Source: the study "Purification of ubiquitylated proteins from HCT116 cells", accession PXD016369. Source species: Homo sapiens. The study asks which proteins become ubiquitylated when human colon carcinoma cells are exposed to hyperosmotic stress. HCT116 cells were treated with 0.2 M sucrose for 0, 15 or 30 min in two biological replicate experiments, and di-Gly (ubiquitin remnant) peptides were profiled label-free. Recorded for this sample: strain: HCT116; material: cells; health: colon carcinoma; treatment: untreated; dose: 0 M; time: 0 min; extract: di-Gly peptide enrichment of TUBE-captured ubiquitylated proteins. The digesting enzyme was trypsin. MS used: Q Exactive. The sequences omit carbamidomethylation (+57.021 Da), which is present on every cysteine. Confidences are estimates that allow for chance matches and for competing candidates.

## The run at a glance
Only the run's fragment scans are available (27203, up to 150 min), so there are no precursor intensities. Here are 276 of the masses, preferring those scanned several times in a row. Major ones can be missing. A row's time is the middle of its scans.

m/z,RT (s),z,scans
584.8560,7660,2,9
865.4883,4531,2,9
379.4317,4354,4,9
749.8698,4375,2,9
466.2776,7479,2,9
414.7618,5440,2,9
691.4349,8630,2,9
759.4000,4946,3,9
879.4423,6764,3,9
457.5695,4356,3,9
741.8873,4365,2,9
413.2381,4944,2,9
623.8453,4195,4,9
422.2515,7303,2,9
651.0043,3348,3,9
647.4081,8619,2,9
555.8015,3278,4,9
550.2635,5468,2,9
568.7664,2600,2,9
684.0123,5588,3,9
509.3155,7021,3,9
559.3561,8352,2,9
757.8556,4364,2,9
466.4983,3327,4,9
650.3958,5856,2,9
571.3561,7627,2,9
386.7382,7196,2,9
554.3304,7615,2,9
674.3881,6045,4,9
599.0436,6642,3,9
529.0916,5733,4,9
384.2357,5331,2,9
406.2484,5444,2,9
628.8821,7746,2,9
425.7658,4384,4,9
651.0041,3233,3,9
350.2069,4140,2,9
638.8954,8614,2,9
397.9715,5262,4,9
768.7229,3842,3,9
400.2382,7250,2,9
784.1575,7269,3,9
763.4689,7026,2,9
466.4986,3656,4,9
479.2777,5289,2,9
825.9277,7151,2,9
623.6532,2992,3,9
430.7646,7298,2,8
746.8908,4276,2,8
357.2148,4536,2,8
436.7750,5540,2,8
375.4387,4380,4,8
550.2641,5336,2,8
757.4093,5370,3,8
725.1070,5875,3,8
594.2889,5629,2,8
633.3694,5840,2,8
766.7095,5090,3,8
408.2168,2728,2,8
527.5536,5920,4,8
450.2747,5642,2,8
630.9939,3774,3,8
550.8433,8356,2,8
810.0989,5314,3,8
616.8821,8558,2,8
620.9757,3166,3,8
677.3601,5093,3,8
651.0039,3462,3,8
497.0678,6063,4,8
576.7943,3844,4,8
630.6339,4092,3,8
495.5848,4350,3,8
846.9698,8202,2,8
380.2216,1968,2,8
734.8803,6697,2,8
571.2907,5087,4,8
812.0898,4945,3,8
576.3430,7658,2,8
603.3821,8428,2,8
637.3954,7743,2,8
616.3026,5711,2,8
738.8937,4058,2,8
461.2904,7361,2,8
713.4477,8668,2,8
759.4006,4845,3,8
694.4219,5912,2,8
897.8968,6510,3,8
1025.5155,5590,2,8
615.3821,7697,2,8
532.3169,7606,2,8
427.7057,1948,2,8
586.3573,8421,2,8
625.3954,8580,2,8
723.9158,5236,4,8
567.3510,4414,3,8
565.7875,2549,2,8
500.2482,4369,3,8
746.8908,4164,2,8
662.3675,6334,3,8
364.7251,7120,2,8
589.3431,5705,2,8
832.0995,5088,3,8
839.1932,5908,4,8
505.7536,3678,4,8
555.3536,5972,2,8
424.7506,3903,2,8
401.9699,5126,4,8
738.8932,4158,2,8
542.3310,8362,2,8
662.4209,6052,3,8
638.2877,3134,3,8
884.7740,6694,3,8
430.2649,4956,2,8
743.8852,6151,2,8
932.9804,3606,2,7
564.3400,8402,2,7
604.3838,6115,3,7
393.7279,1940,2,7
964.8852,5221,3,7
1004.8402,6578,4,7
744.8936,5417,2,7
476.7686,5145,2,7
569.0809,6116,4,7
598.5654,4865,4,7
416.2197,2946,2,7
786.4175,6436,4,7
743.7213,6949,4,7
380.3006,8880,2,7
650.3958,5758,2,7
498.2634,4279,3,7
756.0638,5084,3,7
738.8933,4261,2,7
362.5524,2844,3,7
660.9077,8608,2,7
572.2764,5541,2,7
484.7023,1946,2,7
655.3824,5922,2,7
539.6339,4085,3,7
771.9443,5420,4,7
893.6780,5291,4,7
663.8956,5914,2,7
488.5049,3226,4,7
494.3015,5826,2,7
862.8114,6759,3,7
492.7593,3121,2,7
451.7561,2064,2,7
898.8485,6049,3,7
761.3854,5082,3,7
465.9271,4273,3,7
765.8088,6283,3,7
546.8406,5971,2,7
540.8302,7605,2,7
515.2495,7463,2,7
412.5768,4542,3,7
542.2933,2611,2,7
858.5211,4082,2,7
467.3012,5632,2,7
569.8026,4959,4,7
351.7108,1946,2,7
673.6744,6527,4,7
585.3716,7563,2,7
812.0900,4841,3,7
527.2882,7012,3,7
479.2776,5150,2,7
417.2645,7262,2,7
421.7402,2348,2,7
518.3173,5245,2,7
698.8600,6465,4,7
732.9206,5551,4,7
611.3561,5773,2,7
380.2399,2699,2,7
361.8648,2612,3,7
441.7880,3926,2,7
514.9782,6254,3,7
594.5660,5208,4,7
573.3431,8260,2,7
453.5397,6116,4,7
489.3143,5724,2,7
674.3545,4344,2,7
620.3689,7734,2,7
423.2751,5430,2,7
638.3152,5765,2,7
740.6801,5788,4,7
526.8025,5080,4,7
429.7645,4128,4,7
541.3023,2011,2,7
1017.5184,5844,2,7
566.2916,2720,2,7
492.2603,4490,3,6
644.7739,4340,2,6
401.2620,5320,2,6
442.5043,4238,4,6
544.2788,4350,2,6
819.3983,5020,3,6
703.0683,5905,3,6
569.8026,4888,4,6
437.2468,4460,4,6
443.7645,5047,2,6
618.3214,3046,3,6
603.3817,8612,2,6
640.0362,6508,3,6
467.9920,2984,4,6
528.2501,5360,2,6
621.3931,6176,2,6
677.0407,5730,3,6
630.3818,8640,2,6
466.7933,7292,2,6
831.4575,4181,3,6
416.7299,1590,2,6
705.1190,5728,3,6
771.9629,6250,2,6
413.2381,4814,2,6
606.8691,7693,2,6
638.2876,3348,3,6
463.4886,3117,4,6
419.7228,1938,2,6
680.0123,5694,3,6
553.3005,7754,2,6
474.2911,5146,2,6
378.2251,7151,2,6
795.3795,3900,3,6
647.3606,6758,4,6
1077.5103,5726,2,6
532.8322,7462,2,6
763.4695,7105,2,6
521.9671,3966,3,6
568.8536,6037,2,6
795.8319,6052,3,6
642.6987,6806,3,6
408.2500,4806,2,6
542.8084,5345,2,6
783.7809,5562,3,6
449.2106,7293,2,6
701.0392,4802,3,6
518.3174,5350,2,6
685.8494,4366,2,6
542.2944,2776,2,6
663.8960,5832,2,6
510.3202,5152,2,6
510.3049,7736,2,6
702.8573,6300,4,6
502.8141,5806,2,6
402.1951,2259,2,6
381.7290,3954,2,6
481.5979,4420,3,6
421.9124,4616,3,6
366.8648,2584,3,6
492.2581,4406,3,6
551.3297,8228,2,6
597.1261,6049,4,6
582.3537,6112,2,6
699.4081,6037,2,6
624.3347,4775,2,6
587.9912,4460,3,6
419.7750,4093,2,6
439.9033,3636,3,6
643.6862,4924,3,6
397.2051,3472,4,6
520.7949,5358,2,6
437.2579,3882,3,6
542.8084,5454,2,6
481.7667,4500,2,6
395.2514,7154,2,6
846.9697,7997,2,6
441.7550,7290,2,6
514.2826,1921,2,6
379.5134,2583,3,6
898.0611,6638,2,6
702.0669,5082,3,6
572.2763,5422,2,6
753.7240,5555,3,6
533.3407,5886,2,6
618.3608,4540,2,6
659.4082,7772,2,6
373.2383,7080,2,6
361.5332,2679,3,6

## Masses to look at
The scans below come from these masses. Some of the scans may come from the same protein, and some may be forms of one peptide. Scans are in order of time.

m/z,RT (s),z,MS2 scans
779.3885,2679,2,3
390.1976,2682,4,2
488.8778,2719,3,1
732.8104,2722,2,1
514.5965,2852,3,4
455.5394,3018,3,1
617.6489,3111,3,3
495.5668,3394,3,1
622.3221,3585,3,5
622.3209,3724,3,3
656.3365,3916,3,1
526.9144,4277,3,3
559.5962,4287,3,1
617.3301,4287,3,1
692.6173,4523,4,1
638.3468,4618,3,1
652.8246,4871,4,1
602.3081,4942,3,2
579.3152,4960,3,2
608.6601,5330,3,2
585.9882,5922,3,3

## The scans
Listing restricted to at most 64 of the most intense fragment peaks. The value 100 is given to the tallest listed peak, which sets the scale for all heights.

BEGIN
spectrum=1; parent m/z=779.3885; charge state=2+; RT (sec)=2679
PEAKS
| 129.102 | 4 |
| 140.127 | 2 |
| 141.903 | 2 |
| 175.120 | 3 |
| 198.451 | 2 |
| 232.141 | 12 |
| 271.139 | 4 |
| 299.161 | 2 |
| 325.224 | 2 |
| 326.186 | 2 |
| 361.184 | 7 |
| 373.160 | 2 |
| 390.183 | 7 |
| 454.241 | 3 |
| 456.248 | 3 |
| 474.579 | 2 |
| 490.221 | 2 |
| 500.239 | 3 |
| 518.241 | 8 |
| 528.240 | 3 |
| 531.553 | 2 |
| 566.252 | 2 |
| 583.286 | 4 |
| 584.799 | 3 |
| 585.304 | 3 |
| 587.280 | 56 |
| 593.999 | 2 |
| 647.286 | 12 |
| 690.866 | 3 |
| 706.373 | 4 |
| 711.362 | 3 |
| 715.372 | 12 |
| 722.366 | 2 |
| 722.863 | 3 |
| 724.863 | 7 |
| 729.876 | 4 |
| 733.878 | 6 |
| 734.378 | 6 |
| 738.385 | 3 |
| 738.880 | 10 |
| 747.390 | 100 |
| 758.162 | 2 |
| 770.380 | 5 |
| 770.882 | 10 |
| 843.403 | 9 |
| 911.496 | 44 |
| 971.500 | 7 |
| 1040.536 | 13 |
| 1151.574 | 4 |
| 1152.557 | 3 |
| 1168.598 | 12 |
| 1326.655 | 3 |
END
Annotation:
175.120  y1
232.141  y2
325.224  internal PVK
326.186  b2-CH4SO
361.184  y3
373.160  b2-NH3
390.183  b2
454.241  b3-CH4SO
456.248  y8 2+
490.221  y4
518.241  b3
583.286  b4-CH4SO
584.799  y10 2+
585.304  y10 2+ isotope
587.280  y5
647.286  b4
715.372  y6
747.390  p-CH4SO 2+
770.380  p-H2O 2+
770.882  p-NH3 2+
843.403  b6
911.496  y8
971.500  b7
1040.536  y9
1151.574  y10-NH3
1168.598  y10
1326.655  b10
What it could be:
#1 M(+15.99)K(+114.04)QEPVKPEEGR [almost certain, 99%]

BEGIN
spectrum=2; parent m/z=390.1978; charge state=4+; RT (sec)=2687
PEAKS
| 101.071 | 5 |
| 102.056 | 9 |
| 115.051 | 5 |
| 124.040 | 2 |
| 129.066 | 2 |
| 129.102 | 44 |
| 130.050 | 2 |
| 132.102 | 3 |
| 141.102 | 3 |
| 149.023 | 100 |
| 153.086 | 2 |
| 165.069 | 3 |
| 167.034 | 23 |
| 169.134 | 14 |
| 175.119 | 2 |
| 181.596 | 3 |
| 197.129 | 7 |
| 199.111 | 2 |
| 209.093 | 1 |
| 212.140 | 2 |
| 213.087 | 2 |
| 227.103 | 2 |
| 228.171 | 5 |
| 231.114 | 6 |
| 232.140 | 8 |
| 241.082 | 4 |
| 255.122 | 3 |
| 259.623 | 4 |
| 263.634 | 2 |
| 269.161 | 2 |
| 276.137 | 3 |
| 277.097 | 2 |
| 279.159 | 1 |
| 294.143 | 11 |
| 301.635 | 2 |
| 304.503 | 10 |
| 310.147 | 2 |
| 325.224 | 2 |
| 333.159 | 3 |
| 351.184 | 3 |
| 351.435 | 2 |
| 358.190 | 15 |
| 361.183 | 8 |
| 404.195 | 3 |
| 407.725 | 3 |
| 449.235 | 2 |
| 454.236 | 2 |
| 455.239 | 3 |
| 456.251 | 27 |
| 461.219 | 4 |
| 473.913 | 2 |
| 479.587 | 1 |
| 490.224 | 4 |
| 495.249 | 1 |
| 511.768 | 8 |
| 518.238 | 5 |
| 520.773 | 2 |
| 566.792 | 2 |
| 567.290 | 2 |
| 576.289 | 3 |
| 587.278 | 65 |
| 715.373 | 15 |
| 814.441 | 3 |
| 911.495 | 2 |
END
Same neutral mass as scan 1, at another charge and at about the same time. Recurring here: scan 1's y1, y2, y3, y4, y5, y6, y8 and y8 2+.
Annotation:
101.071  imm. Q
102.056  imm. E
175.119  y1
232.140  y2
259.623  b3 2+
294.143  y5 2+
304.503  y8 3+
325.224  internal PVK
358.190  y6 2+
361.183  y3
407.725  y7 2+
456.251  y8 2+
490.224  y4
511.768  y9-H2O 2+
518.238  b3
520.773  y9 2+
576.289  y10-NH3 2+
587.278  y5
715.373  y6
814.441  y7
911.495  y8
What it could be:
#1 M(+15.99)K(+114.04)QEPVKPEEGR [almost certain, 99%]

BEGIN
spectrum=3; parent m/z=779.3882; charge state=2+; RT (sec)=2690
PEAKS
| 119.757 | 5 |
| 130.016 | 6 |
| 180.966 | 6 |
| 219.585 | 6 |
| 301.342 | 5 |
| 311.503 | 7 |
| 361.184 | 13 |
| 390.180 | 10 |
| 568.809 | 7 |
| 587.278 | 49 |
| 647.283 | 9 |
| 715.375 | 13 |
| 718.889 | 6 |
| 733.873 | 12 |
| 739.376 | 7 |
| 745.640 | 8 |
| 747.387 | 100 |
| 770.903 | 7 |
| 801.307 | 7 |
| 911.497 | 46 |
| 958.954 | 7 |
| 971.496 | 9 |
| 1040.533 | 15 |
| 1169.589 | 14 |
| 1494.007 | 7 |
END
The same neutral mass as scan 2, in a different charge state and at about the same time. Recurring here: that scan's y3, y5, y6 and y8.
Annotation:
361.184  y3
390.180  b2
587.278  y5
647.283  b4
715.375  y6
747.387  p-CH4SO 2+
911.497  y8
971.496  b7
1040.533  y9
What it could be:
#1 M(+15.99)K(+114.04)QEPVKPEEGR [almost certain, 99%]

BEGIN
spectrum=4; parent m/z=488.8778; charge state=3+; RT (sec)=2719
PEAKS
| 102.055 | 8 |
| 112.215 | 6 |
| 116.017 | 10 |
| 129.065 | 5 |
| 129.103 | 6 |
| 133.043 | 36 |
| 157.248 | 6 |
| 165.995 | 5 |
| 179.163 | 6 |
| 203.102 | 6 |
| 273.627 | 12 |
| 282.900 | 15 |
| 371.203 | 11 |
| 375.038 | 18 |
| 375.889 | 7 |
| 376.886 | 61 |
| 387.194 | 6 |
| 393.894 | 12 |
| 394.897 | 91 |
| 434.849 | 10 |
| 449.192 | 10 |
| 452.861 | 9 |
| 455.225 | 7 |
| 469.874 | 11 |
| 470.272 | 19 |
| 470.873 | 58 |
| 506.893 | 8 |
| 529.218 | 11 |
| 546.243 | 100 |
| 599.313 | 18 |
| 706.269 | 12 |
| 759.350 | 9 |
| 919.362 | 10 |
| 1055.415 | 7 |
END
Annotation:
102.055  imm. E
133.043  imm. C(cam)
273.627  y4 2+
371.203  b3
449.192  y3
470.272  b4
529.218  y4-NH3
546.243  y4
599.313  b5
706.269  y5
759.350  b6
What it could be:
#1 K(+114.04)GAVECCPNCR [almost certain, 99%]

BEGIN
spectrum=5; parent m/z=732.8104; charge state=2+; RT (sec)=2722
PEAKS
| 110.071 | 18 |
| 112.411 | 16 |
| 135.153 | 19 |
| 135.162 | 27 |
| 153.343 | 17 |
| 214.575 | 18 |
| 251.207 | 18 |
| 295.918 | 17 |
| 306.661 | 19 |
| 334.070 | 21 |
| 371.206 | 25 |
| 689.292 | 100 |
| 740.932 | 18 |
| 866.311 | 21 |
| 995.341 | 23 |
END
Annotation:
371.206  b3
866.311  y6
995.341  y7
What it could be:
#1 K(+114.04)GAVECCPNCR [highly likely, 90%]

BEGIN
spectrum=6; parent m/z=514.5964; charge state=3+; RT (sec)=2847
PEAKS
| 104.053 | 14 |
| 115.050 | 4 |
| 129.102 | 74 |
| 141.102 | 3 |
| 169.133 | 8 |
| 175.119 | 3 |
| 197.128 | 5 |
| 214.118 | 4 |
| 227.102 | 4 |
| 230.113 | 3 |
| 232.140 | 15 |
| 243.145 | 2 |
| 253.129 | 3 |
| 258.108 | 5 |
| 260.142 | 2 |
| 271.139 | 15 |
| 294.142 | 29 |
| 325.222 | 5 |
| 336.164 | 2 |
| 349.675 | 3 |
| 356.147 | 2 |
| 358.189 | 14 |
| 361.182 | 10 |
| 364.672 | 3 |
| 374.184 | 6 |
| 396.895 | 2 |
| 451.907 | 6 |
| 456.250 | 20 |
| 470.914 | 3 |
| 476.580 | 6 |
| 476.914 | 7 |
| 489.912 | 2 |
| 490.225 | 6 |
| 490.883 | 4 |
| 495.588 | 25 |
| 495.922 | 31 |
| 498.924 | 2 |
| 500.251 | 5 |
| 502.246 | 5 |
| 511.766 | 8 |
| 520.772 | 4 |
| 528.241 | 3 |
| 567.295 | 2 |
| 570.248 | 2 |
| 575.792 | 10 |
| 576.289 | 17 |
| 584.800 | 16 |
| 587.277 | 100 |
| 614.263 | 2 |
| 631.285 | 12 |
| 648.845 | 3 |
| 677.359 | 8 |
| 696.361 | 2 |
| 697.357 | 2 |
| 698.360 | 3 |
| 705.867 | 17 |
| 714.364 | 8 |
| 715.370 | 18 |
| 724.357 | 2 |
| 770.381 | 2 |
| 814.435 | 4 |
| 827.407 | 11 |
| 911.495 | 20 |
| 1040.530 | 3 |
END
Compared with scan 3, this peptide measures about 15.99 Da lighter. Shared peaks include that scan's y3, y5, y6, y8 and y9. Moved by the same mass: scan 3's b2 to 374.184, b4 to 631.285.
Annotation:
104.053  imm. M
169.133  internal PV-CO
175.119  y1
197.128  internal PV
227.102  internal EP
230.113  internal QE-CO
232.140  y2
258.108  internal QE
294.142  y5 2+
325.222  internal PVK
349.675  y6-NH3 2+
356.147  internal PEE
358.189  y6 2+
361.182  y3
364.672  b5 2+
374.184  b2
456.250  y8 2+
470.914  y11 3+
490.225  y4
502.246  b3
511.766  y9-H2O 2+
520.772  y9 2+
570.248  y5-NH3
575.792  y10-H2O 2+
576.289  y10-NH3 2+
584.800  y10 2+
587.277  y5
614.263  b4-NH3
631.285  b4
697.357  y6-H2O
705.867  y11 2+
715.370  y6
814.435  y7
827.407  b6
911.495  y8
1040.530  y9
What it could be:
#1 MK(+114.04)QEPVKPEEGR [almost certain, 99%]

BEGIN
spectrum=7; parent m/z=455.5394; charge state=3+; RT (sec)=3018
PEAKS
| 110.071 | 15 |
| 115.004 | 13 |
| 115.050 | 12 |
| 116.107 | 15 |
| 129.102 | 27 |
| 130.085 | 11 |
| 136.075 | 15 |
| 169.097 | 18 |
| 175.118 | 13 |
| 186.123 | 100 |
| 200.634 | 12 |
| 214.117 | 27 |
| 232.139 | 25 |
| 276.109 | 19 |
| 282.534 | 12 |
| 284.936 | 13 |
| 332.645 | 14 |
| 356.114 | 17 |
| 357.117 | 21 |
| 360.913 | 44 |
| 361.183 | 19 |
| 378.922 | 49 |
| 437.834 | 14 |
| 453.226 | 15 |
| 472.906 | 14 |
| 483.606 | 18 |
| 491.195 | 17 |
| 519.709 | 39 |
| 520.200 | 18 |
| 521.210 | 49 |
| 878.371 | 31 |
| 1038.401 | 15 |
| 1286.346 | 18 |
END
Annotation:
175.118  y1
186.123  a2
214.117  b2
232.139  y2
361.183  y3
519.709  y7 2+
521.210  y4
878.371  y6
1038.401  y7
What it could be:
#1 NVICDK(+114.04)CEGR [almost certain, 99%]

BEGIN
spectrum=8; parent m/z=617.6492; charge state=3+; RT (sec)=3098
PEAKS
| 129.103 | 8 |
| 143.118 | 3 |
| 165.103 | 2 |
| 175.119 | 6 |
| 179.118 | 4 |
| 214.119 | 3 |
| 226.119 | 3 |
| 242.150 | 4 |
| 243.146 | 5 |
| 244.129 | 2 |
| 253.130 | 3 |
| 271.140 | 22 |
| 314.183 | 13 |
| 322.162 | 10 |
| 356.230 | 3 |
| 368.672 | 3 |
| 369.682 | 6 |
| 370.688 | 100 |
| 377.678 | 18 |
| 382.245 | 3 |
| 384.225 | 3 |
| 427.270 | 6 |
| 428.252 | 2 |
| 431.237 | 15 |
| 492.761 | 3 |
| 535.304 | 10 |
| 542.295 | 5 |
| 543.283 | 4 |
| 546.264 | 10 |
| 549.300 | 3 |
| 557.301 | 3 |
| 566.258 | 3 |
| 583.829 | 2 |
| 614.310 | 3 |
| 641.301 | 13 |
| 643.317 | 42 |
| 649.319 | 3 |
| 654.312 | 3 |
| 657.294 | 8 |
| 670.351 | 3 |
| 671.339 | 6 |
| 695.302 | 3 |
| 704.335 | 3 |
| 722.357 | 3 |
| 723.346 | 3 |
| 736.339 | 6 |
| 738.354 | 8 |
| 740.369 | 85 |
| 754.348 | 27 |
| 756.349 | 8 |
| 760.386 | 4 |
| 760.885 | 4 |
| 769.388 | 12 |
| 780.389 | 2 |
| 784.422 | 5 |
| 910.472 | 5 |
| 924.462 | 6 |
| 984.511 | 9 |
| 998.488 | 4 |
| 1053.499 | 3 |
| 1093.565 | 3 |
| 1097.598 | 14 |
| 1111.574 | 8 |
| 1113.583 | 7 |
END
Annotation:
175.119  y1
226.119  internal AGP
314.183  internal K(+114.04)A
322.162  y7 2+
356.230  internal LK(+114.04)
370.688  y8 2+
427.270  b3
643.317  y7
704.335  y16-NH3 2+
722.357  y8-H2O
723.346  y8-NH3
740.369  y8
910.472  y10
924.462  b9-NH3
What it could be:
#1 ALK(+114.04)ANNTGGGLPAAGPGDR [more likely than not, 70%]
#2 anything else [less likely, 30%]

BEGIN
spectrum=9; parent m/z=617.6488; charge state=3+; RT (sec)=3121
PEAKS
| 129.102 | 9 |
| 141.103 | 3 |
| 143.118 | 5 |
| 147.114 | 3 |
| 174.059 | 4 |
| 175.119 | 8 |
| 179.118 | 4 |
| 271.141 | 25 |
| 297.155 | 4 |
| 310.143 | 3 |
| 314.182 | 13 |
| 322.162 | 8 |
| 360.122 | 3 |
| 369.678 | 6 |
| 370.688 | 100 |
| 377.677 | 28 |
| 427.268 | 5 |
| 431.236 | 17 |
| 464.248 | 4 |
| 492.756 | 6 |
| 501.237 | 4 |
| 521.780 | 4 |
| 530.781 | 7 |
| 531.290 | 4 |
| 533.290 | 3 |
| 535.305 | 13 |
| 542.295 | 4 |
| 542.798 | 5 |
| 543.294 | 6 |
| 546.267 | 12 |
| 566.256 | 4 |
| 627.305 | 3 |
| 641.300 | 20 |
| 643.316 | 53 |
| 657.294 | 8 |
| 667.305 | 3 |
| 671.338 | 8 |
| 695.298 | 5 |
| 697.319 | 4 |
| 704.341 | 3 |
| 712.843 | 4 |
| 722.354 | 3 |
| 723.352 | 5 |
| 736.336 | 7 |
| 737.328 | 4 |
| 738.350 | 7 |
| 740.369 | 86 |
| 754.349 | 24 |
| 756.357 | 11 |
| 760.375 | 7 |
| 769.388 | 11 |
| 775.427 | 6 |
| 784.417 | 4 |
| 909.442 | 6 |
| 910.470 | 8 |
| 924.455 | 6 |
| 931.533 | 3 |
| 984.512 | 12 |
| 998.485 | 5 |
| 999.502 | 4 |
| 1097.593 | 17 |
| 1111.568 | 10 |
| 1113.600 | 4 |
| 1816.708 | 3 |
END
Annotation:
175.119  y1
297.155  internal PAAG
314.182  internal K(+114.04)A
322.162  y7 2+
370.688  y8 2+
427.268  b3
501.237  y5
643.316  y7
704.341  y16-NH3 2+
712.843  y16 2+
722.354  y8-H2O
723.352  y8-NH3
740.369  y8
910.470  y10
924.455  b9-NH3
998.485  b10
1111.568  b11
What it could be:
#1 ALK(+114.04)ANNTGGGLPAAGPGDR [more likely than not, 65%]
#2 AK(+114.04)LANNTGGGLPAAGPGDR [less likely, 5%]
#3 anything else [less likely, 30%]

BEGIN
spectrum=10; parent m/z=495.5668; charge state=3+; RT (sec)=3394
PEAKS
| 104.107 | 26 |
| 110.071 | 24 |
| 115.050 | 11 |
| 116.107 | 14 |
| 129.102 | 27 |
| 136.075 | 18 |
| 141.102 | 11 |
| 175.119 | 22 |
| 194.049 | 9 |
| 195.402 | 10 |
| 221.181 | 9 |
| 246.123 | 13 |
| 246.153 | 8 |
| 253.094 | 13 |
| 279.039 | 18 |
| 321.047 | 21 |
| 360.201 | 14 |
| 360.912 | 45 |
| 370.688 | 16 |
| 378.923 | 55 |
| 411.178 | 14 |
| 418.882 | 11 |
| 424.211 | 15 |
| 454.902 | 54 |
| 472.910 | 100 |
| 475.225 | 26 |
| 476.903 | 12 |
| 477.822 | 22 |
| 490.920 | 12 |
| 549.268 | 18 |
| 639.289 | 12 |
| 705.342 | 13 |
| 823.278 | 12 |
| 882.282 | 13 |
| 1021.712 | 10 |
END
Annotation:
110.071  imm. H
175.119  y1
246.123  a2
246.153  y2
360.201  y3
411.178  b3
475.225  y4
639.289  b5
What it could be:
#1 SWHDIEK(+114.04)DNAR [highly likely, 90%]

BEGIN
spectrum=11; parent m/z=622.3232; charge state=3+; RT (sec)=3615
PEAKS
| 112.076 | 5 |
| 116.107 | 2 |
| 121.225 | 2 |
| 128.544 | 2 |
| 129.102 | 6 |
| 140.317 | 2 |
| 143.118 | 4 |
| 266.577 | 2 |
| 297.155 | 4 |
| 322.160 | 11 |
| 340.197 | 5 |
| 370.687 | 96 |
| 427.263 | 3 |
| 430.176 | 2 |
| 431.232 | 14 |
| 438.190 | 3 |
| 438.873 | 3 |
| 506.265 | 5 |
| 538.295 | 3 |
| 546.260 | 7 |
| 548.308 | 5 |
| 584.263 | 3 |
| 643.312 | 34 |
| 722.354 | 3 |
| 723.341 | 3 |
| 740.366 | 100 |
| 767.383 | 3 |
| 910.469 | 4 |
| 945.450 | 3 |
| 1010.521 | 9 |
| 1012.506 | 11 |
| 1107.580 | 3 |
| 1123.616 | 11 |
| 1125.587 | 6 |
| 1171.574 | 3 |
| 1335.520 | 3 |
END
Annotation:
297.155  internal PAAG
322.160  y7 2+
370.687  y8 2+
427.263  internal LKAN
643.312  y7
722.354  y8-H2O
723.341  y8-NH3
740.366  y8
910.469  y10
1012.506  b11
1107.580  b12-H2O
1125.587  b12
What it could be:
#1 QALKANNTGGGLPAAGPGDR [about even, 60%]
#2 anything else [about even, 40%]

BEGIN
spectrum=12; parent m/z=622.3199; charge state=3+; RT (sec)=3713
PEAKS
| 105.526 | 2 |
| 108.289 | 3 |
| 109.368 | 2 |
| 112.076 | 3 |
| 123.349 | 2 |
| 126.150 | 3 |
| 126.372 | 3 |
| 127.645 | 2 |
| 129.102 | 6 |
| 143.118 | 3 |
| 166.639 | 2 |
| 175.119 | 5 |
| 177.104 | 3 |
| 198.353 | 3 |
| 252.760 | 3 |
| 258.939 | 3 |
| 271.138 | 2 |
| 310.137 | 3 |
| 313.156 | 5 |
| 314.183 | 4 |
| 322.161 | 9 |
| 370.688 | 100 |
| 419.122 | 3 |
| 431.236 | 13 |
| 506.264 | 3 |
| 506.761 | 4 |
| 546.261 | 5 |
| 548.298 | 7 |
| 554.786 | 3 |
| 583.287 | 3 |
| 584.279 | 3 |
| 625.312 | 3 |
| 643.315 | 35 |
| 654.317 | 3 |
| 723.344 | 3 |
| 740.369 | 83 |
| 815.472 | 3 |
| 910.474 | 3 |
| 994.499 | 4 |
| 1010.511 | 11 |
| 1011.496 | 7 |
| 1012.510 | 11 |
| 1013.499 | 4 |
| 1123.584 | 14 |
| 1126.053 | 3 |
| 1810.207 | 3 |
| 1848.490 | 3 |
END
Annotation:
175.119  y1
313.156  y7-H2O 2+
314.183  internal KAN
322.161  y7 2+
370.688  y8 2+
506.761  b11 2+
554.786  b12-NH3 2+
643.315  y7
723.344  y8-NH3
740.369  y8
910.474  y10
994.499  b11-H2O
1012.510  b11
What it could be:
#1 QALKANNTGGGLPAAGPGDR [highly likely, 85%]
#2 anything else [less likely, 15%]

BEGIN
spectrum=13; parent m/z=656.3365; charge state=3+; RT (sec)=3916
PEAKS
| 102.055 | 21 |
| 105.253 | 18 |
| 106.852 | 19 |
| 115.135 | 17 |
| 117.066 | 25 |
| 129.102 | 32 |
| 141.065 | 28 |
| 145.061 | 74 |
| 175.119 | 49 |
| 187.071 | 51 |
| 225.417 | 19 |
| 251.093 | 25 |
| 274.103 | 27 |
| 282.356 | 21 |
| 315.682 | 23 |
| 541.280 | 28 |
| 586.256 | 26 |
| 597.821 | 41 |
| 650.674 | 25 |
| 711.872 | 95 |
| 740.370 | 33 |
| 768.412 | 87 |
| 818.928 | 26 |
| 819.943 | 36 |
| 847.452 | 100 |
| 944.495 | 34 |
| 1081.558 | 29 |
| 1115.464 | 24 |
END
Annotation:
102.055  imm. E
117.066  a2
145.061  b2
175.119  y1
187.071  internal GE
274.103  b3
541.280  y8 2+
597.821  y9 2+
711.872  y11 2+
768.412  y12 2+
818.928  y13 2+
847.452  y14 2+
944.495  y7
1081.558  y8
What it could be:
#1 SGEGTLLDLHQQK(+114.04)EAAR [almost certain, 99%]

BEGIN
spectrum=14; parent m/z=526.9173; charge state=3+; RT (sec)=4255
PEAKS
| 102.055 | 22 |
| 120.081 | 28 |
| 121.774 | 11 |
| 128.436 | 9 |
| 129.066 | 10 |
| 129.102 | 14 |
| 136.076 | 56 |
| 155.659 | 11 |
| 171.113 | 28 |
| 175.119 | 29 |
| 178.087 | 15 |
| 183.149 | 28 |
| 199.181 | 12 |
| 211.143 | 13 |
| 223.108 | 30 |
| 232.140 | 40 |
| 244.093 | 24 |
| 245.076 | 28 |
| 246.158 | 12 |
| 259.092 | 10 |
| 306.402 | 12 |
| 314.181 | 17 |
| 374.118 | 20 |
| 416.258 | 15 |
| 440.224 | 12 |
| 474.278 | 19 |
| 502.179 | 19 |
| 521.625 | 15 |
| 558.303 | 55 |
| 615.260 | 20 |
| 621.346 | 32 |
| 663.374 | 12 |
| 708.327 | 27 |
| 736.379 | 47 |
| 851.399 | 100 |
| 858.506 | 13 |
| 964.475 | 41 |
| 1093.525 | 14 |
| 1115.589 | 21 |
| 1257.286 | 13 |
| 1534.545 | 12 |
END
Annotation:
102.055  imm. E
120.081  imm. F
129.066  internal GA
171.113  b2
175.119  y1
232.140  y2
244.093  internal GAD
245.076  internal DE
259.092  internal EE
374.118  internal DEE
474.278  y3
615.260  b6
621.346  y4
736.379  y5
851.399  y6
964.475  y7
1093.525  y8
What it could be:
#1 IGADEEIDDFK(+114.04)GR [almost certain, 99%]

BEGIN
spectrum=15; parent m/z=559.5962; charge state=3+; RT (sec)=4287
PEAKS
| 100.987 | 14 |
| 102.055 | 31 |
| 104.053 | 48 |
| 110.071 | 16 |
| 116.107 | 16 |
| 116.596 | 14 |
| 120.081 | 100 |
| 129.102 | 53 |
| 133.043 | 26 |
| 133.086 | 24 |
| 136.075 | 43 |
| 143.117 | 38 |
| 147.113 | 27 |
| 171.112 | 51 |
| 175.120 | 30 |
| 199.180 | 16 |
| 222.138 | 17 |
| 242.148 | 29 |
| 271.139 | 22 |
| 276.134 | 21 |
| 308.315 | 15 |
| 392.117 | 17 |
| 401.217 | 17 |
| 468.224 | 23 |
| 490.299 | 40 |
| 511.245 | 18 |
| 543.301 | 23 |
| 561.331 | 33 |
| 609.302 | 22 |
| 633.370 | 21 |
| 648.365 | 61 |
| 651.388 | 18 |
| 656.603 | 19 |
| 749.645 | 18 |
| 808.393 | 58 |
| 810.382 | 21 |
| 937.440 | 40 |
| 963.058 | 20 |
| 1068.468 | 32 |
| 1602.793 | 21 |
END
Annotation:
102.055  imm. E
104.053  imm. M
120.081  imm. F
129.102  y1-H2O
133.043  imm. C(cam)
136.075  imm. Y
143.117  a2
147.113  y1
171.112  b2
242.148  b3
276.134  internal GAF
490.299  y3
561.331  y4
609.302  b6
648.365  y5
808.393  y6
937.440  y7
1068.468  y8
What it could be:
#1 IGAFGYMECSAK(+114.04)TK [almost certain, 99%]

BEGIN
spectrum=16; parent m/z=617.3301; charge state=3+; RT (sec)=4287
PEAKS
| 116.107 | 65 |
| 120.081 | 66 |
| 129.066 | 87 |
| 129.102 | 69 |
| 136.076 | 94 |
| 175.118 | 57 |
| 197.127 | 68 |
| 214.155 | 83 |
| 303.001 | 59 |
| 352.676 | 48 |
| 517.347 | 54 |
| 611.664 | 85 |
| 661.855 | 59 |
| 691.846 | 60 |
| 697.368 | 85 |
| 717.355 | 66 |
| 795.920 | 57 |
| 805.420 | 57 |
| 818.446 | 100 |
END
Annotation:
136.076  imm. Y
175.118  y1
214.155  a2
611.664  p-NH3 3+
661.855  y10 2+
697.368  y11 2+
795.920  y13-H2O 2+
818.446  y6
What it could be:
#1 QISQAYEVLSDAK(+114.04)KR [about even, 55%]
#2 QISQAYEVLSDAKK(+114.04)R [less likely, 35%]

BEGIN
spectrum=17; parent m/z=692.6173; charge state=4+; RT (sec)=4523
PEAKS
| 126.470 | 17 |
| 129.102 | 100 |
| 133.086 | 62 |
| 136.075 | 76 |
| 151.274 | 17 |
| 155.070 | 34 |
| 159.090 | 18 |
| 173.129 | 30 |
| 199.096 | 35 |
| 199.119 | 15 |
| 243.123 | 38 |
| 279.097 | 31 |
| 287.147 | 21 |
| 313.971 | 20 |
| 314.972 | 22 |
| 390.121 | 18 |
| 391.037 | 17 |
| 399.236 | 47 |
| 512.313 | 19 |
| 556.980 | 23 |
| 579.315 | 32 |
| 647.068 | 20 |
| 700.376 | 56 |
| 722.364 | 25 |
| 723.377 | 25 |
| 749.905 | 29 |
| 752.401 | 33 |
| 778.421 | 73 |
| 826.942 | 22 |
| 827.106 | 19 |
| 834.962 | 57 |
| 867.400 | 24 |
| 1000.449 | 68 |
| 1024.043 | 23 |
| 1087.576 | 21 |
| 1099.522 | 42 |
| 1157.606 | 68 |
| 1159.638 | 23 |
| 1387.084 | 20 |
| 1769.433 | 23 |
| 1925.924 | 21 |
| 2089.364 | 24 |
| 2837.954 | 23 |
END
Annotation:
129.102  y1-H2O
136.075  imm. Y
512.313  internal LGVK(+114.04)
556.980  y14 3+
579.315  y10 2+
700.376  y11 2+
722.364  b6
749.905  y12 2+
778.421  y13 2+
834.962  y14 2+
1000.449  b8
1099.522  b9
1157.606  y10
What it could be:
#1 VKETTYYDVLGVK(+114.04)PNATQEELKK [highly likely, 90%]

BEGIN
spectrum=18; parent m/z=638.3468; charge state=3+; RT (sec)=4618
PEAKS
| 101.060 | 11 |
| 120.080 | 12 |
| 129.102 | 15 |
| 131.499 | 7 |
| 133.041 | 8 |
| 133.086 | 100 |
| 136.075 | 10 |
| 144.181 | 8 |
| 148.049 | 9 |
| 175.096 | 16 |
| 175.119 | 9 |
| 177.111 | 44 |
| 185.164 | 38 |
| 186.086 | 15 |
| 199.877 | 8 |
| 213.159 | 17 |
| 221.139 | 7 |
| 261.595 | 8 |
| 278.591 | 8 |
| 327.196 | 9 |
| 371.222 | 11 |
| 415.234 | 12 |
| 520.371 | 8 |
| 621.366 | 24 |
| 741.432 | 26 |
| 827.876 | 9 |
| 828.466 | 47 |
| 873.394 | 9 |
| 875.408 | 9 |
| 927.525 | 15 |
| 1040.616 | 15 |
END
Annotation:
133.041  imm. C(cam)
175.119  y1
185.164  a2
213.159  b2
371.222  y5 2+
741.432  y5
828.466  y6
927.525  y7
1040.616  y8
What it could be:
#1 VLGQVSCELVSPK(+114.04)LNR [highly likely, 90%]

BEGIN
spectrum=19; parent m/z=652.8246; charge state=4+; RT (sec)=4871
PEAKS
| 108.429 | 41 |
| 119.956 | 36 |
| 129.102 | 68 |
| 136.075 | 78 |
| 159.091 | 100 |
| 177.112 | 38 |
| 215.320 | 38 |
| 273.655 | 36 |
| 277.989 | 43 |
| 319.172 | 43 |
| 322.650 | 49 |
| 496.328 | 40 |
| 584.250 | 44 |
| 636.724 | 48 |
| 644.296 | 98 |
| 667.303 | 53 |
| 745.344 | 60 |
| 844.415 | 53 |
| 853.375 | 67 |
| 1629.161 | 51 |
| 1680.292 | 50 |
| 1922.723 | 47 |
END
Annotation:
136.075  imm. Y
159.091  imm. W
322.650  y5 2+
644.296  y5
667.303  b6
745.344  y6
844.415  y7
853.375  b7
What it could be:
#1 ETHADLWPAK(+114.04)QYPLVTPNEER [highly likely, 90%]

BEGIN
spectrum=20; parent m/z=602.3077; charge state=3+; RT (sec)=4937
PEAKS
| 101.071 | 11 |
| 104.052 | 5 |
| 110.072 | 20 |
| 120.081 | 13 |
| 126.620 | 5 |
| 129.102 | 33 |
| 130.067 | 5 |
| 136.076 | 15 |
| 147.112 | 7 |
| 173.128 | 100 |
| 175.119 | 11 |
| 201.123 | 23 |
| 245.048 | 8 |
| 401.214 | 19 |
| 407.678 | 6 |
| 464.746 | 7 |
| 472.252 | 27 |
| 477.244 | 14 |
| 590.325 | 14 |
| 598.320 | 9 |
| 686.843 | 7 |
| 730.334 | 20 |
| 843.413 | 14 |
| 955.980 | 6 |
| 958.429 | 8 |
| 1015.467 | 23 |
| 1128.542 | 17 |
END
Annotation:
120.081  imm. F
173.128  a2
175.119  y1
201.123  b2
401.214  y3
472.252  y4
477.244  internal SFK(+114.04)
590.325  internal SFK(+114.04)L
730.334  y6
843.413  y7
1015.467  y9
1128.542  y10
What it could be:
#1 TVSFK(+114.04)LGDLEEAPER [almost certain, 99%]

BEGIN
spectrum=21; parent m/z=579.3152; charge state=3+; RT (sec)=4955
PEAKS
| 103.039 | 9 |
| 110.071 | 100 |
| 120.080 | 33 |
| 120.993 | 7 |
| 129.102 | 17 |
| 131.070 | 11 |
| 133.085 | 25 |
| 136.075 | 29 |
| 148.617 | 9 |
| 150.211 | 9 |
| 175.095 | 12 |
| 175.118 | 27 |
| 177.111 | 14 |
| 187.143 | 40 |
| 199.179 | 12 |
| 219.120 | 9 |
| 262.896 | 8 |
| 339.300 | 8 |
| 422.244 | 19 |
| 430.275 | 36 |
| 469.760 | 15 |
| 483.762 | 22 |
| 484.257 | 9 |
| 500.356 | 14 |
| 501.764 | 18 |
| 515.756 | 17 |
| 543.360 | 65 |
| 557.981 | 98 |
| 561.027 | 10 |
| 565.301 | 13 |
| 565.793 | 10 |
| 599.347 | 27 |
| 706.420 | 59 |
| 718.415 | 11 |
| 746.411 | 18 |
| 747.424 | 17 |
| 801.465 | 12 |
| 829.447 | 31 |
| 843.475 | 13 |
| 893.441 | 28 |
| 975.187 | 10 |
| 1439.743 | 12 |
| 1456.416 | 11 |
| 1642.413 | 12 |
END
Annotation:
110.071  imm. H
120.080  imm. F
136.075  imm. Y
175.118  y1
422.244  y7 2+
430.275  y4
515.756  b8 2+
543.360  y5
557.981  p-CH4SO 3+
599.347  b5
706.420  y6
718.415  a6
746.411  b6
829.447  b7-CH4SO
843.475  y7
893.441  b7
What it could be:
#1 RLTVEFM(+15.99)HYIIAAR [almost certain, 99%]

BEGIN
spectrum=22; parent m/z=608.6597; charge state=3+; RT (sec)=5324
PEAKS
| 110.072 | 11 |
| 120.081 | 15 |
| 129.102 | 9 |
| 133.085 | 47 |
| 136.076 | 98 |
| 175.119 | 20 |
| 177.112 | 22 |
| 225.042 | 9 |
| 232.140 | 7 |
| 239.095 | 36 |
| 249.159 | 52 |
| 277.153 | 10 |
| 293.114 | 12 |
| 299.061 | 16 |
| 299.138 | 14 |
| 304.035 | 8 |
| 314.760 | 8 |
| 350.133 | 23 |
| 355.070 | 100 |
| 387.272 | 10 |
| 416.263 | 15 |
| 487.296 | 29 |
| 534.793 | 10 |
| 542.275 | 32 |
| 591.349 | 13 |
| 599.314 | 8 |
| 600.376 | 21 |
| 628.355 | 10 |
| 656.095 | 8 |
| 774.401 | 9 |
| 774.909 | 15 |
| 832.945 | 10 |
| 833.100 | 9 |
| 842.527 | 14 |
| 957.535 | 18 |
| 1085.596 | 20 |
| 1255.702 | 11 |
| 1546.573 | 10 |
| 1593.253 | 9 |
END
Annotation:
136.076  imm. Y
175.119  y1
249.159  a2
277.153  b2
293.114  internal YE
350.133  internal YEG
416.263  y3
487.296  y4
534.793  y8-NH3 2+
599.314  internal LQDK(+114.04)
600.376  y5
628.355  y10 2+
774.401  y12 2+
774.909  y12 2+ isotope
842.527  y6
957.535  y7
1085.596  y8
1255.702  y10
What it could be:
#1 LYYEGLQDK(+114.04)LAQIR [almost certain, 99%]

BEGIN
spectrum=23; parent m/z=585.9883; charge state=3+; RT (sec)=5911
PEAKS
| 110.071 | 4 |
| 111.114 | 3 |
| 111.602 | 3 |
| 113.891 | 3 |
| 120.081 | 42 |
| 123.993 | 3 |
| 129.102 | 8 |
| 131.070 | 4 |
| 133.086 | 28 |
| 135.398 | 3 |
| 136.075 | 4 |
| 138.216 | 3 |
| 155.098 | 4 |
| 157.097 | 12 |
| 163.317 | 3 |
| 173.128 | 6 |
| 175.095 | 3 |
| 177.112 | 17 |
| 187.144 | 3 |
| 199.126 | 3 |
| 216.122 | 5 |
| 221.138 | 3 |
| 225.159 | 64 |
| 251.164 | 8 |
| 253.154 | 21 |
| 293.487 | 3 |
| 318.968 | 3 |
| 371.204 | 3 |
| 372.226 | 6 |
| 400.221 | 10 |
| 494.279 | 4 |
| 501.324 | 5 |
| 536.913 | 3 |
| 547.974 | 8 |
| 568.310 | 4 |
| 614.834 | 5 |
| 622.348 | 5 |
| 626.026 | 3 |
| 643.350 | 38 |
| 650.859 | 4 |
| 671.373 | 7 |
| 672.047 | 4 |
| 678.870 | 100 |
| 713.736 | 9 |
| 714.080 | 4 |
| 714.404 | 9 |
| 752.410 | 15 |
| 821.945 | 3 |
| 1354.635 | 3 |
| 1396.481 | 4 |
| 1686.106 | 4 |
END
Annotation: no assignments
What it could be: no peptide assigned

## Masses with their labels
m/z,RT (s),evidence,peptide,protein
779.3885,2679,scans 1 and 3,M(+15.99)K(+114.04)QEPVKPEEGR,RHOA
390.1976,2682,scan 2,M(+15.99)K(+114.04)QEPVKPEEGR,RHOA
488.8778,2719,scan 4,K(+114.04)GAVECCPNCR,DNAJA1
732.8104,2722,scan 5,K(+114.04)GAVECCPNCR,DNAJA1
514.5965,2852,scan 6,MK(+114.04)QEPVKPEEGR,RHOA
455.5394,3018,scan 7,NVICDK(+114.04)CEGR,DNAJA1
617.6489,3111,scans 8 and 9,ALK(+114.04)ANNTGGGLPAAGPGDR (uncertain),"CEP131, if the peptide is right"
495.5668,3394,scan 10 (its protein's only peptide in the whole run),SWHDIEK(+114.04)DNAR,SEC23B (rests on one peptide)
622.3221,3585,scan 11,QALKANNTGGGLPAAGPGDR (uncertain),"CEP131, if the peptide is right"
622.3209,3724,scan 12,QALKANNTGGGLPAAGPGDR,CEP131
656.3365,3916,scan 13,SGEGTLLDLHQQK(+114.04)EAAR,CEP131
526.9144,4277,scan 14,IGADEEIDDFK(+114.04)GR,PPIL4
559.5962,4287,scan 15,IGAFGYMECSAK(+114.04)TK,RHOA
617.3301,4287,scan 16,QISQAYEVLSDAK(+114.04)KR (site uncertain),DNAJA1
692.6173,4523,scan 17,VKETTYYDVLGVK(+114.04)PNATQEELKK,DNAJA1
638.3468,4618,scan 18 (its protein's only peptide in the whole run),VLGQVSCELVSPK(+114.04)LNR,EXOSC9 (rests on one peptide)
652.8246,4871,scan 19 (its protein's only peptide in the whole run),ETHADLWPAK(+114.04)QYPLVTPNEER,COPB2 (rests on one peptide)
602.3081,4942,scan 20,TVSFK(+114.04)LGDLEEAPER,SLC20A1
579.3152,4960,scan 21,RLTVEFM(+15.99)HYIIAAR,PES1
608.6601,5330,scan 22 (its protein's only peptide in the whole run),LYYEGLQDK(+114.04)LAQIR,HGS (rests on one peptide)
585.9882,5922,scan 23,unassigned,-

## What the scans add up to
- Scans 1, 2, 3, 6 and 15: 2 peptides of Transforming protein RhoA (RHOA, P61586). These scans cover residues 134-145 and 151-164 of its 193 residues.
- Scans 4, 5, 7, 16 and 17: 4 peptides of DnaJ homolog subfamily A member 1 (DNAJA1, P31689). These scans cover residues 2-24, 47-61, 131-140 and 144-154 of its 397 residues.
- Scans 12 and 13: 2 peptides of Centrosomal protein of 131 kDa (CEP131, Q9UPN4). These scans cover residues 308-324 and 390-409 of its 1083 residues. Scans 8, 9 and 11 may belong here too.